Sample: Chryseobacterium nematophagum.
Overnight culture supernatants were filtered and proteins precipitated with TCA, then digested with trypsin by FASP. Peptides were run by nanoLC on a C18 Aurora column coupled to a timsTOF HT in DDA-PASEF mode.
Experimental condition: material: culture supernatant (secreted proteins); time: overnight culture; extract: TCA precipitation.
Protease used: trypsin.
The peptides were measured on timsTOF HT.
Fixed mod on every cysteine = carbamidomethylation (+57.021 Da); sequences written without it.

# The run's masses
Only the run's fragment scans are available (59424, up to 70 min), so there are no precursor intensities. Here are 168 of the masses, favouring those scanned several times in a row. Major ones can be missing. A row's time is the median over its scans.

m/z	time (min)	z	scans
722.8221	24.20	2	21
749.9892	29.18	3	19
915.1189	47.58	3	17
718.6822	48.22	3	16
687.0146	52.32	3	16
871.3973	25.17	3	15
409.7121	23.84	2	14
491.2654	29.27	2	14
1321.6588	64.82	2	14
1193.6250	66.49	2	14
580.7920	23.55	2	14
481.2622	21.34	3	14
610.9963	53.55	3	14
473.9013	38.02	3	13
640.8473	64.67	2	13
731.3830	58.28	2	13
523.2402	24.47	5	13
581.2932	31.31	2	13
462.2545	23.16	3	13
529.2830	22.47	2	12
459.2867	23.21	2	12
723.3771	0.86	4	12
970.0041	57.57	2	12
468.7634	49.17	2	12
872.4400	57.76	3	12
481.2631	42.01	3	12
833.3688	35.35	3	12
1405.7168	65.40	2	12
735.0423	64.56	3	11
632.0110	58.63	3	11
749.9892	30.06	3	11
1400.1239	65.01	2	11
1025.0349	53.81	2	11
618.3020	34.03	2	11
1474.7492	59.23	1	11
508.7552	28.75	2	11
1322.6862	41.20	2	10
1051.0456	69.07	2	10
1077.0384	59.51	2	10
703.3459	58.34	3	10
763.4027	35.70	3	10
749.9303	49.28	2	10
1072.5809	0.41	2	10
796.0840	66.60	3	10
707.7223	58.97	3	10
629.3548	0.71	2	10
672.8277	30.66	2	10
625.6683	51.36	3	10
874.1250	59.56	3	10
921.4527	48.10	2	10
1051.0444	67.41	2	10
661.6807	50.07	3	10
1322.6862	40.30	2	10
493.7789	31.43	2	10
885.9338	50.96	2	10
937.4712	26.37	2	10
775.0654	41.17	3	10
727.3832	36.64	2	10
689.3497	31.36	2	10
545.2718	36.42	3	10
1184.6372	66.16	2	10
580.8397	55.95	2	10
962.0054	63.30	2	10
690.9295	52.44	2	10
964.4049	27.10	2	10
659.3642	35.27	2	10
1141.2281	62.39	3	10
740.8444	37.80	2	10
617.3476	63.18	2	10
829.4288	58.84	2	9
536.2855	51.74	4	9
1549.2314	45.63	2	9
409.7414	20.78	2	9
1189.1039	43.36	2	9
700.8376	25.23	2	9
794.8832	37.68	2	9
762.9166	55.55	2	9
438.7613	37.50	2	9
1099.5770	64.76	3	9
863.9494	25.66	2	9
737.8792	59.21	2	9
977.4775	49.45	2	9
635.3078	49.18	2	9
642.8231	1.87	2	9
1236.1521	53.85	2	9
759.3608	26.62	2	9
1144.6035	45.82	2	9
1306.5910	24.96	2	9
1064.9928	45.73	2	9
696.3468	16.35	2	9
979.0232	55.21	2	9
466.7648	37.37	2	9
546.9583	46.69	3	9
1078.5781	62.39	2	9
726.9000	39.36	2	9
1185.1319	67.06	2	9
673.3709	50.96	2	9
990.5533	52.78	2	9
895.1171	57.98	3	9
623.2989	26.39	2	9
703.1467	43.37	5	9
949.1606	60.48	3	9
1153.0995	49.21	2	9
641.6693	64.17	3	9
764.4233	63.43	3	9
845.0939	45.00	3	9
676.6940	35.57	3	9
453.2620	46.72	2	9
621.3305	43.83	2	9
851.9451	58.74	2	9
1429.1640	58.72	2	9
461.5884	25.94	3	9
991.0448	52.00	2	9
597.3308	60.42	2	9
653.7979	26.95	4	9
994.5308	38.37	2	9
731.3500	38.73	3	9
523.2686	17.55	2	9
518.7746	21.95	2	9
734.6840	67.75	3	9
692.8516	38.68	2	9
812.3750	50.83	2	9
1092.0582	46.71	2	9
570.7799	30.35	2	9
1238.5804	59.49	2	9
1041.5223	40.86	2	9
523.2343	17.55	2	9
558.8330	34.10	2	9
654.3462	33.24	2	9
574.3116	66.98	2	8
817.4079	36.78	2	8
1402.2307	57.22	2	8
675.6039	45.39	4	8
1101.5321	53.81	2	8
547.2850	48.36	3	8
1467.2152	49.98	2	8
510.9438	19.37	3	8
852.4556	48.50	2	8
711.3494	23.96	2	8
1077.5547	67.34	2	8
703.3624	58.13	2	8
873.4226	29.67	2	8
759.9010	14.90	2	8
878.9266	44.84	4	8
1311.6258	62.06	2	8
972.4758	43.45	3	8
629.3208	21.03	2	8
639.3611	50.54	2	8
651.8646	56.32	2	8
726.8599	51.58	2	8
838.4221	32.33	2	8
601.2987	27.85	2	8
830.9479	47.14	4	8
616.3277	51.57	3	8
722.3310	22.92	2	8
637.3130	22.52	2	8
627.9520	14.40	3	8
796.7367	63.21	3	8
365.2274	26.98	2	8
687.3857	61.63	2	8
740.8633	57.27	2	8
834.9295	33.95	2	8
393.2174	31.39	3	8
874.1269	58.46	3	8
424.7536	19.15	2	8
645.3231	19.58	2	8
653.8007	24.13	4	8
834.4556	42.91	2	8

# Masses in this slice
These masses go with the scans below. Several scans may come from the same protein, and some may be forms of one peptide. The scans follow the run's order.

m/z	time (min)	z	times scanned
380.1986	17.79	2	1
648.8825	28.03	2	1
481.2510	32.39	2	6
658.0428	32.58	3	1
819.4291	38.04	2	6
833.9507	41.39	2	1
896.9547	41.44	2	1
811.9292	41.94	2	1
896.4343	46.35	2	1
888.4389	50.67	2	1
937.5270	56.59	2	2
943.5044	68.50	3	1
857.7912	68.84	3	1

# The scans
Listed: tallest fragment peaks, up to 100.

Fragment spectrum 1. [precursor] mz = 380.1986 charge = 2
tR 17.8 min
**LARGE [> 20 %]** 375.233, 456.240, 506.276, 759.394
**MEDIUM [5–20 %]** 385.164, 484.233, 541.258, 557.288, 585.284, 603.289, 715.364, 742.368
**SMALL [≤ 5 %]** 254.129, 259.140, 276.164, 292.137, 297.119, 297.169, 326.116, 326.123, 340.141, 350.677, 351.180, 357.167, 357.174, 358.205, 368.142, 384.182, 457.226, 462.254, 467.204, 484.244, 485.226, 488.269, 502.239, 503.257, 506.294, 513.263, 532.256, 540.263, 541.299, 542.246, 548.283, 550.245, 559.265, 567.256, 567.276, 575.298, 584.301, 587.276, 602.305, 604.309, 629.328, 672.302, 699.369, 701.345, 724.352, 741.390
ID: unknown

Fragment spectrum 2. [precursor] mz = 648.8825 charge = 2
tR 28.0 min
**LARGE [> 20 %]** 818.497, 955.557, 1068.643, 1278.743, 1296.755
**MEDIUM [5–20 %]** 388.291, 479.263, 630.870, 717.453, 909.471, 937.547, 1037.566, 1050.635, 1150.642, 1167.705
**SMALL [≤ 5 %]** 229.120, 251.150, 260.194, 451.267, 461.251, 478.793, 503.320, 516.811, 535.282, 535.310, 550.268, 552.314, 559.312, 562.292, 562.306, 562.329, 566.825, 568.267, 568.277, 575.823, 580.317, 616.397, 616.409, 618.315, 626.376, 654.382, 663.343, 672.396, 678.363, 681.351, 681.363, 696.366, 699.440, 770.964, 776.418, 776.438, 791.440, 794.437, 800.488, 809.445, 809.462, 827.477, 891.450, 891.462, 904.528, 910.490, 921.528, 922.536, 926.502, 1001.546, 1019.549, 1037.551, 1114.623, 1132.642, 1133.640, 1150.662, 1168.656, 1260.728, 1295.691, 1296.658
ID: EVLHTTLDKLK
Conf.: 99%
Protein: ATP-grasp domain-containing protein (D1632_06535, A0A3M7L972)
Ions assigned: 229.12 (b2), 251.15 (internal LH), 260.19 (y2), 388.29 (y3), 451.27 (a4), 461.25 (b4-18), 479.26 (b4), 503.32 (y4), 552.31 (a5), 562.29 (b5-18), 566.83 (b10-18(2+)), 575.82 (b10(2+)), 580.32 (b5), 616.40 (y5), 663.34 (b6-18), 681.35 (b6), 699.44 (y6-18), 717.45 (y6), 776.44 (b7-18), 794.44 (b7), 800.49 (y7-18), 818.50 (y7), 891.46 (b8-18), 909.47 (b8), 937.55 (y8-18), 955.56 (y8), 1019.55 (b9-18), 1037.57 (b9), 1050.64 (y9-18), 1068.64 (y9), 1132.64 (b10-18), 1133.64 (b10-17), 1150.64 (b10), 1150.66 (y10-17), 1167.71 (y10), 1296.76 (precursor)

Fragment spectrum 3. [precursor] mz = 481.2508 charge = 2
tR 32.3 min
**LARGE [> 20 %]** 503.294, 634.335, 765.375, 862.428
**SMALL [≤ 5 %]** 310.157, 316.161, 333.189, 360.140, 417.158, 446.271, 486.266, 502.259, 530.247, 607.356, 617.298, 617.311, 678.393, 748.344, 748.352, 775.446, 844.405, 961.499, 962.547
ID: unknown

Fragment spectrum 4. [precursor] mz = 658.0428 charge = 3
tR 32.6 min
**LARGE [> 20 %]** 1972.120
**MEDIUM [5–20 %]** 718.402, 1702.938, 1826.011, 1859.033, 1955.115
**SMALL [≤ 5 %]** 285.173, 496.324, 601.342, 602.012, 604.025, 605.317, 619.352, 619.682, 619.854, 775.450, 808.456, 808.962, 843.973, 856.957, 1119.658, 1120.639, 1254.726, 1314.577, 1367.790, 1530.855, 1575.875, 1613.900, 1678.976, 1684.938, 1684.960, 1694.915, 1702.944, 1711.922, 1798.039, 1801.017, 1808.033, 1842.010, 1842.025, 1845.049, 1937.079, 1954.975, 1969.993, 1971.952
ID: no confident match

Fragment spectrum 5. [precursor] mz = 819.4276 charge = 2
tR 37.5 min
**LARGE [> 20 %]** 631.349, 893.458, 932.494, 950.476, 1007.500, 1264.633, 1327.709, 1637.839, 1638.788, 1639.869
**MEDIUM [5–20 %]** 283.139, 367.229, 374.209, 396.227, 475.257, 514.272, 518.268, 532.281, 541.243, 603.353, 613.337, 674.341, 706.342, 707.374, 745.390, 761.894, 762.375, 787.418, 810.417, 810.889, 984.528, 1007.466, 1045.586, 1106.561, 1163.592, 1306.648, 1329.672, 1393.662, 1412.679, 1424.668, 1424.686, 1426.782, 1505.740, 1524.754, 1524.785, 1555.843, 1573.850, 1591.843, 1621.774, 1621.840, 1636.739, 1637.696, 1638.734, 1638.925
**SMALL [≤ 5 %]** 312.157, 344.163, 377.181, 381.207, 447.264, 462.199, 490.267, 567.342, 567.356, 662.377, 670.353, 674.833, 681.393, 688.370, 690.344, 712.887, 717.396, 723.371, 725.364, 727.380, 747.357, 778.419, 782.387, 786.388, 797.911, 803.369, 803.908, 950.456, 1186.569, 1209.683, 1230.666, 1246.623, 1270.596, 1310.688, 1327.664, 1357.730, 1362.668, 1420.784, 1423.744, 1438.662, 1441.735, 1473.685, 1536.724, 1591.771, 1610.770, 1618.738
ID: ILM[+15.9949]TGVGGPAAICAYK
Conf.: 99%
Protein: ATP-grasp domain-containing protein (D1632_06535, A0A3M7L972)
Ions assigned: 283.14 (internal GGPA), 374.21 (b3), 381.21 (y3), 447.26 (a4), 475.26 (b4), 514.27 (b5-18), 532.28 (b5), 541.24 (y4), 603.35 (a6), 613.34 (b6-18), 631.35 (b6), 670.35 (b7-18), 674.34 (y14-64(2+)), 681.39 (b8-64), 688.37 (b7), 706.34 (y14(2+)), 717.40 (a8), 725.36 (y6), 727.38 (b8-18), 745.39 (b8), 787.42 (precursor-64(2+)), 810.42 (precursor-18(2+)), 893.46 (y8), 950.48 (y9), 984.53 (b11), 1007.50 (y10), 1106.56 (y11), 1163.59 (y12), 1246.62 (y13-18), 1264.63 (y13), 1393.66 (y14-18), 1524.75 (y15), 1637.84 (precursor)
Another precursor seems to contribute: DPVPANIPYQQVAAR, charge 2, m/z 819.93; its peaks: 312.16 (b3), 707.37 (b7), 932.49 (y8), 1230.67 (y11), 1327.71 (y12), 1426.78 (y13)

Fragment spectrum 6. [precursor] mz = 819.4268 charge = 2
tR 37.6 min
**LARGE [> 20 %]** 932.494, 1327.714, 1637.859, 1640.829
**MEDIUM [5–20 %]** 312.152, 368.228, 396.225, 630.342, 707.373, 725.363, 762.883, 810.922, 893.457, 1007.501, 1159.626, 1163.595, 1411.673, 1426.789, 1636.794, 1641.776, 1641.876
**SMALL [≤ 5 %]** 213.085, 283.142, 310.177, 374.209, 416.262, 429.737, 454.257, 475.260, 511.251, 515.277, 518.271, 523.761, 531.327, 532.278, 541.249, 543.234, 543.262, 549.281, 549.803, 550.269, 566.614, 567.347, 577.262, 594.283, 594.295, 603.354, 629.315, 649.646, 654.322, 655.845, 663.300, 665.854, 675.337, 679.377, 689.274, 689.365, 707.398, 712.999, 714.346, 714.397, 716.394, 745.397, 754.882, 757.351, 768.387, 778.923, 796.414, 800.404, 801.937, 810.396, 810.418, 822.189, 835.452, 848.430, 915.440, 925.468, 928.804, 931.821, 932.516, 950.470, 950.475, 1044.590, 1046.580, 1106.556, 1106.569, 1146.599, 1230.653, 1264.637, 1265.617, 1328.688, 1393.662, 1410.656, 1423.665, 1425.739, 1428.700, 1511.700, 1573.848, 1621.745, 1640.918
The same precursor as scan 5 and at about the same time. The peaks in common include scan 5's y4, y6, y8, y9, y10, y11, y12 and y13.
ID: ILM[+15.9949]TGVGGPAAICAYK
Conf.: 99%
Protein: ATP-grasp domain-containing protein (D1632_06535, A0A3M7L972)
Ions assigned: 310.18 (y2), 374.21 (b3), 475.26 (b4), 532.28 (b5), 541.25 (y4), 567.35 (b6-64), 654.32 (y5), 725.36 (y6), 745.40 (b8), 762.88 (y15(2+)), 796.41 (y7), 810.42 (precursor-18(2+)), 810.92 (precursor-17(2+)), 893.46 (y8), 950.48 (y9), 1007.50 (y10), 1106.57 (y11), 1163.60 (y12), 1264.64 (y13), 1328.69 (b14), 1393.66 (y14-18), 1411.67 (y14)
Another precursor seems to contribute: DPVPANIPYQQVAAR, charge 2, m/z 819.93; its peaks: 213.09 (b2), 416.26 (y4), 707.37 (b7), 932.49 (y8), 1159.63 (y10), 1327.71 (y12), 1426.79 (y13)

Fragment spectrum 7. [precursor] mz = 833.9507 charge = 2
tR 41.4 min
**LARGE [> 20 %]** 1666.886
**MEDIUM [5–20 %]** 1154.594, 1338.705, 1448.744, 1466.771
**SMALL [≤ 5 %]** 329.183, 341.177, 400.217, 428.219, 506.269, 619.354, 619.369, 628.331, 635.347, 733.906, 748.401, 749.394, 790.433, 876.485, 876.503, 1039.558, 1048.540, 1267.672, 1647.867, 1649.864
ID: SIQALDYKELTMVR
Conf.: 99%
Protein: ATP-grasp domain-containing protein (D1632_06535, A0A3M7L972)
Ions assigned: 329.18 (b3), 400.22 (b4), 506.27 (y4), 619.35 (y5), 628.33 (b6), 748.40 (y6), 790.43 (y13(2+)), 876.50 (y7), 1039.56 (y8), 1048.54 (b9), 1154.59 (y9), 1267.67 (y10), 1338.71 (y11), 1448.74 (y12-18), 1466.77 (y12), 1666.89 (precursor)

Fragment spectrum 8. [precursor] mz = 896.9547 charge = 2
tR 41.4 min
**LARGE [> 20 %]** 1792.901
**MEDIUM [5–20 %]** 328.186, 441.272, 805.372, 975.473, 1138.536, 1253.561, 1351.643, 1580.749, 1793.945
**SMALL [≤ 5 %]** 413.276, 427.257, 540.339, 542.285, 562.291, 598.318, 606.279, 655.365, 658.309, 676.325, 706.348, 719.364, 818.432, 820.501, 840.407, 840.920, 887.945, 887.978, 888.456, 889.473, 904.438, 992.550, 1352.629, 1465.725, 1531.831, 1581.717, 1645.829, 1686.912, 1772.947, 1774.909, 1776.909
ID: IVDLVDYAVEEDREK
Conf.: 99%
Protein: L-threonylcarbamoyladenylate synthase (D1631_07610, A0A3M7TFX3)
Ions assigned: 328.19 (b3), 413.28 (a4), 427.26 (internal VDLV), 441.27 (b4), 540.34 (b5), 655.37 (b6), 658.31 (y5-18), 676.33 (y5), 805.37 (y6), 818.43 (b7), 840.41 (y14(2+)), 887.95 (precursor-18(2+)), 889.47 (b8), 904.44 (y7), 975.47 (y8), 1138.54 (y9), 1253.56 (y10), 1352.63 (y11), 1465.73 (y12), 1580.75 (y13), 1792.90 (precursor)

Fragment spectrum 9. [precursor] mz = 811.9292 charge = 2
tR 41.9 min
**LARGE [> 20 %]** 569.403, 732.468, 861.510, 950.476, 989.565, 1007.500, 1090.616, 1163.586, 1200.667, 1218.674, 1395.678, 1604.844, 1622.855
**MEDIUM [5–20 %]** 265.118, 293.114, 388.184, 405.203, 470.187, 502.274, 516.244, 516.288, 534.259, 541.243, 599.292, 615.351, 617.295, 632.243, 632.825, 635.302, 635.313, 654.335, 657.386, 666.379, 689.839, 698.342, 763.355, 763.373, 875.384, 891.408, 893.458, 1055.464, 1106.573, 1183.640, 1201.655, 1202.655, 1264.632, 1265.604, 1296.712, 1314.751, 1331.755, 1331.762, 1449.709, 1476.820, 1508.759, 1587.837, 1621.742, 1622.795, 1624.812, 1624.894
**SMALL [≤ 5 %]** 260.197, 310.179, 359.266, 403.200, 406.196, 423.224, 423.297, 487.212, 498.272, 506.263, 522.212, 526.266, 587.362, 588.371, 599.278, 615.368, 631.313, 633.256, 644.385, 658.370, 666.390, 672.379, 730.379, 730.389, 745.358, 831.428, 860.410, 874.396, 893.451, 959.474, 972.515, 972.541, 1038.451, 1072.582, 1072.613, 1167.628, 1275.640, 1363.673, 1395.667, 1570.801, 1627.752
ID: ILMTGVGGPAAICAYK as its M+1 isotope
Conf.: 99%
Protein: ATP-grasp domain-containing protein (D1632_06535, A0A3M7L972)
Ions assigned: 310.18 (y2), 403.20 (internal LMTG), 498.27 (b5-18), 516.29 (b5), 541.24 (y4), 587.36 (a6), 588.37 (a6 M+1), 615.35 (b6), 632.83 (y13(2+)), 644.39 (a7), 654.34 (y5), 672.38 (b7), 689.84 (y14-17(2+)), 698.34 (y14(2+)), 893.46 (y8), 950.48 (y9), 1007.50 (y10), 1106.57 (y11), 1163.59 (y12), 1264.63 (y13), 1395.68 (y14), 1508.76 (y15)

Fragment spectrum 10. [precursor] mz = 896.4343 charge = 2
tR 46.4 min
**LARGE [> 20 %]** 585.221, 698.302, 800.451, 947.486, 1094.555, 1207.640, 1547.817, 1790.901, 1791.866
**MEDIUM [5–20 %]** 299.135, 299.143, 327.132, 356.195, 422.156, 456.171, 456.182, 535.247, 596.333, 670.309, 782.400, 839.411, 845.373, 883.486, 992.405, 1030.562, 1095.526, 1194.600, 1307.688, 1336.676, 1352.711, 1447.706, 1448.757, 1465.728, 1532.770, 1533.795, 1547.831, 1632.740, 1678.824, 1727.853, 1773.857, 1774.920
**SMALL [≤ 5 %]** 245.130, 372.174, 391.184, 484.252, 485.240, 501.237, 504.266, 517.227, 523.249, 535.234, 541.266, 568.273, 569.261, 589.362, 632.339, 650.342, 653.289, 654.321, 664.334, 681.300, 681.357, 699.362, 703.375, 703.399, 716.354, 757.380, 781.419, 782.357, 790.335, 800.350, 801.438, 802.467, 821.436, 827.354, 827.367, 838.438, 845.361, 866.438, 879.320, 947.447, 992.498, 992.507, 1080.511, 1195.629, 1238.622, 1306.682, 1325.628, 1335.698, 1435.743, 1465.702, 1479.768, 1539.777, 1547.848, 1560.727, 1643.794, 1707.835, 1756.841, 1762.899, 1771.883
ID: YYEEIFM[+15.9949]PNSELIK
Conf.: 99%
Protein: ATP-grasp domain-containing protein (D1632_06535, A0A3M7L972)
Ions assigned: 299.14 (a2), 327.13 (b2), 372.17 (internal EEI), 422.16 (internal YEE), 456.17 (b3), 541.27 (internal PNSEL), 585.22 (b4), 589.36 (y5), 670.31 (a5), 698.30 (b5), 703.40 (y6), 800.45 (y7), 827.37 (b6-18), 845.37 (b6), 883.49 (y8-64), 947.49 (y8), 992.41 (b7), 1030.56 (y9-64), 1094.56 (y9), 1207.64 (y10), 1336.68 (y11), 1447.71 (y12-18), 1465.73 (y12)

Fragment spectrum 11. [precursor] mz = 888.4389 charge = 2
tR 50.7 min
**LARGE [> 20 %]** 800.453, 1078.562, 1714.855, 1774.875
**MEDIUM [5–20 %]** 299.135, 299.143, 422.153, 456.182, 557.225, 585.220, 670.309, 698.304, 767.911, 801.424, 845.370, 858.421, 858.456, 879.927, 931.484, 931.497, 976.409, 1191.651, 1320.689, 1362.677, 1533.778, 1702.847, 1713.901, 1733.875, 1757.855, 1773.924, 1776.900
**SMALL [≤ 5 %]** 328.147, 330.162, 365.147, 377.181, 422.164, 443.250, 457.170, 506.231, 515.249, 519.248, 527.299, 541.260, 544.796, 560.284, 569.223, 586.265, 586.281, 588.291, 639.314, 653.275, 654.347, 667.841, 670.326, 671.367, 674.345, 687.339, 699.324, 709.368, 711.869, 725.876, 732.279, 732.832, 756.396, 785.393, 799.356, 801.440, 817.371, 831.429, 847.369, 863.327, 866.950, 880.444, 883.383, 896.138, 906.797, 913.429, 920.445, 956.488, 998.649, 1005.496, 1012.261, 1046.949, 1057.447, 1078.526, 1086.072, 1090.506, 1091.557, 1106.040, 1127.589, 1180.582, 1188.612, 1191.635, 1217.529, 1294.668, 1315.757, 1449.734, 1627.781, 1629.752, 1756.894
Compared with scan 10, this peptide measures about 15.99 Da lighter. The peaks in common include that scan's b3, b4, b5, b6 and y7. Moved by the same mass: scan 10's b7 to 976.41, y8 to 931.50, y9 to 1078.56, y10 to 1191.65, y11 to 1320.69.
ID: YYEEIFMPNSELIK
Conf.: 99%
Protein: ATP-grasp domain-containing protein (D1632_06535, A0A3M7L972)
Ions assigned: 299.14 (internal PNS), 443.25 (internal SELI), 456.18 (b3), 519.25 (internal EEIF), 541.26 (internal PNSEL), 557.23 (a4), 585.22 (b4), 654.35 (internal PNSELI), 670.31 (a5), 698.30 (b5), 800.45 (y7), 845.37 (b6), 879.93 (precursor-17(2+)), 931.50 (y8), 976.41 (b7), 1078.56 (y9), 1191.65 (y10), 1320.69 (y11), 1449.73 (y12), 1629.75 (b13)

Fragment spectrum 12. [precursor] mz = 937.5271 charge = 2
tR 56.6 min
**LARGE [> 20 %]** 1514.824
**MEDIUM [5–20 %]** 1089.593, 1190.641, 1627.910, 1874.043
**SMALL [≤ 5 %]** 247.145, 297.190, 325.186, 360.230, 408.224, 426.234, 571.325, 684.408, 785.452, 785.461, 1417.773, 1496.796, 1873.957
ID: FVIPGGITPEFNQTILK
Conf.: 90%
Protein: ATP-grasp domain-containing protein (D1632_06535, A0A3M7L972)
Ions assigned: 247.15 (b2), 325.19 (internal IPGG), 360.23 (b3), 426.23 (internal PGGIT), 571.33 (b6), 684.41 (b7), 785.45 (b8), 1089.59 (y9), 1190.64 (y10), 1417.77 (y13), 1496.80 (y14-18), 1514.82 (y14), 1627.91 (y15), 1874.04 (precursor)

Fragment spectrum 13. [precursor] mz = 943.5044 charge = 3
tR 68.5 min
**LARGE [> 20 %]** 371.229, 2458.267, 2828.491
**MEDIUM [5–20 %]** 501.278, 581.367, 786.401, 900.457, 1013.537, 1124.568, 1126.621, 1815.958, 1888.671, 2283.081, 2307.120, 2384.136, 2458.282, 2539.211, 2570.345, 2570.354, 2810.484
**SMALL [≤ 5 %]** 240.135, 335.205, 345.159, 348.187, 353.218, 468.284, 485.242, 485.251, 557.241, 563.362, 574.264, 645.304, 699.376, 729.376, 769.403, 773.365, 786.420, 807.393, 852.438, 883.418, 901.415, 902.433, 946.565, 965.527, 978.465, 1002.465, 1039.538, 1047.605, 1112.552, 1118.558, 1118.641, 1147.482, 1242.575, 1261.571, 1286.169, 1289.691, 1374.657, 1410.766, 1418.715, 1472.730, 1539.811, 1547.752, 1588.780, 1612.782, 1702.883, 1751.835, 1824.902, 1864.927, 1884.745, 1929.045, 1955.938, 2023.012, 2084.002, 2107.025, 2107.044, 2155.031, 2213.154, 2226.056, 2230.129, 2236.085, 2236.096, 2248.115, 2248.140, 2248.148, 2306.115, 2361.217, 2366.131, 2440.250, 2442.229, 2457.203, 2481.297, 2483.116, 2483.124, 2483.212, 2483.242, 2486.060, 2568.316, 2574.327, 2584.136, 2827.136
ID: EKIPLPQFQSLEEYIINSTIHSNK
Conf.: 99%
Protein: ATP-grasp domain-containing protein (D1632_06535, A0A3M7L972)
Ions assigned: 240.14 (b2-18), 348.19 (y3), 353.22 (b3-18), 371.23 (b3), 468.28 (b4), 485.25 (y4), 563.36 (b5-18), 581.37 (b5), 699.38 (y6), 786.40 (y7), 883.42 (y8-17), 900.46 (y8), 1013.54 (y9), 1124.57 (y19(2+)), 1126.62 (y10), 1286.17 (y22(2+)), 1289.69 (y11), 1410.77 (b12), 1418.72 (y12), 1539.81 (b13), 1547.75 (y13), 1702.88 (b14), 1815.96 (b15), 1929.05 (b16), 2023.01 (y17), 2213.15 (b19-18), 2230.13 (y19-18), 2248.12 (y19), 2361.22 (y20), 2440.25 (y21-18), 2458.27 (y21), 2481.30 (b21), 2568.32 (b22), 2828.49 (precursor)
Another precursor seems to contribute: KVDENGNPIRNENGDVILEEAYSVATGTVLTINTK, charge 4, m/z 944.24; its peaks: 1047.61 (y10), 1118.64 (y11), 1751.84 (b16), 1864.93 (b17), 2107.04 (b19), 2236.09 (b20), 2307.12 (b21)

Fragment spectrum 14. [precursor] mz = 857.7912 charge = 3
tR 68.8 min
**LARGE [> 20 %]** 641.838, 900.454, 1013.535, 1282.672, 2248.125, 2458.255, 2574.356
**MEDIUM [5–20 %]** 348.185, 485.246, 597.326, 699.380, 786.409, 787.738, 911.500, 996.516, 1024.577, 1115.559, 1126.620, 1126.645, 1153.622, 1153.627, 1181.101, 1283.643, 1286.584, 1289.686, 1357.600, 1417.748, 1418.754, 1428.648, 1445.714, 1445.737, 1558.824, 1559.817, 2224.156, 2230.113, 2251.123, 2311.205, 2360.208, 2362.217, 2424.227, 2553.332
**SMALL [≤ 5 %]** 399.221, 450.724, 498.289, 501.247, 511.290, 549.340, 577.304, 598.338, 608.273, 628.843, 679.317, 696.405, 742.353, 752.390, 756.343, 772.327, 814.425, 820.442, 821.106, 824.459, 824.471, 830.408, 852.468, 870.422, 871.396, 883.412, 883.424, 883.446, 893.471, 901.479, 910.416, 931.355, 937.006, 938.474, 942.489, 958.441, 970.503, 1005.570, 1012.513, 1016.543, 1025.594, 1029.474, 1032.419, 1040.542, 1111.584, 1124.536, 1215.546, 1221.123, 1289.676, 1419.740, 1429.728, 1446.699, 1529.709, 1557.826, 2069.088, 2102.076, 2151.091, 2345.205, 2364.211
Compared with scan 13, this peptide measures about 257.14 Da lighter. Shared peaks include scan 13's y6, y7, y8, y9, y10, y11, y19 and y21. Shifted by that mass: that scan's b12 to 1153.63 (b10 here), b13 to 1282.67 (b11 here), b14 to 1445.74 (b12 here), b15 to 1558.82 (b13 here), b21 to 2224.16 (b19 here).
ID: IPLPQFQSLEEYIINSTIHSNK
Conf.: 99%
Protein: ATP-grasp domain-containing protein (D1632_06535, A0A3M7L972)
Ions assigned: 348.19 (y3), 450.72 (y8(2+)), 485.25 (y4), 501.25 (internal PQFQ), 549.34 (b5), 598.34 (y5), 696.41 (b6), 699.38 (y6), 786.41 (y7), 787.74 (y20(3+)), 824.47 (b7), 883.42 (y8-17), 893.47 (b8-18), 900.45 (y8), 911.50 (b8), 938.47 (y16(2+)), 996.52 (y9-17), 1013.54 (y9), 1024.58 (b9), 1115.56 (y19-18(2+)), 1126.62 (y10), 1153.63 (b10), 1181.10 (y20(2+)), 1221.12 (y21-17(2+)), 1282.67 (b11), 1289.69 (y11), 1418.75 (y12), 1445.74 (b12), 1558.82 (b13), 1559.82 (b13 M+1), 2069.09 (b18-18), 2151.09 (y18), 2224.16 (b19), 2230.11 (y19-18), 2248.13 (y19), 2311.21 (b20), 2458.26 (y21)

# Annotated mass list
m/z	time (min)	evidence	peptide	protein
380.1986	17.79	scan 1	unlabelled	-
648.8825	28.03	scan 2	EVLHTTLDKLK	ATP-grasp domain-containing protein (A0A3M7L972)
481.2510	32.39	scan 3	unlabelled	-
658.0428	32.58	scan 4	unlabelled	-
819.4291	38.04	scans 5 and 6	ILM[+15.9949]TGVGGPAAICAYK	ATP-grasp domain-containing protein (A0A3M7L972)
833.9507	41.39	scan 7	SIQALDYKELTMVR	ATP-grasp domain-containing protein (A0A3M7L972)
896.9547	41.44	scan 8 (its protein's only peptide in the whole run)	IVDLVDYAVEEDREK	L-threonylcarbamoyladenylate synthase (A0A3M7TFX3) (rests on one peptide)
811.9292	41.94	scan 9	ILMTGVGGPAAICAYK as its M+1 isotope	ATP-grasp domain-containing protein (A0A3M7L972)
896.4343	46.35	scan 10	YYEEIFM[+15.9949]PNSELIK	ATP-grasp domain-containing protein (A0A3M7L972)
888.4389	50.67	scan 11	YYEEIFMPNSELIK	ATP-grasp domain-containing protein (A0A3M7L972)
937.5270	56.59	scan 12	FVIPGGITPEFNQTILK	ATP-grasp domain-containing protein (A0A3M7L972)
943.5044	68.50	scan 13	EKIPLPQFQSLEEYIINSTIHSNK	ATP-grasp domain-containing protein (A0A3M7L972)
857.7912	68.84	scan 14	IPLPQFQSLEEYIINSTIHSNK	ATP-grasp domain-containing protein (A0A3M7L972)

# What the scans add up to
- Scans 2, 5, 6, 7, 9, 10, 11, 12, 13 and 14: 7 peptides of ATP-grasp domain-containing protein (D1632_06535, A0A3M7L972). These scans cover residues 5-20, 50-66, 107-117, 124-147 and 295-322 of its 328 residues.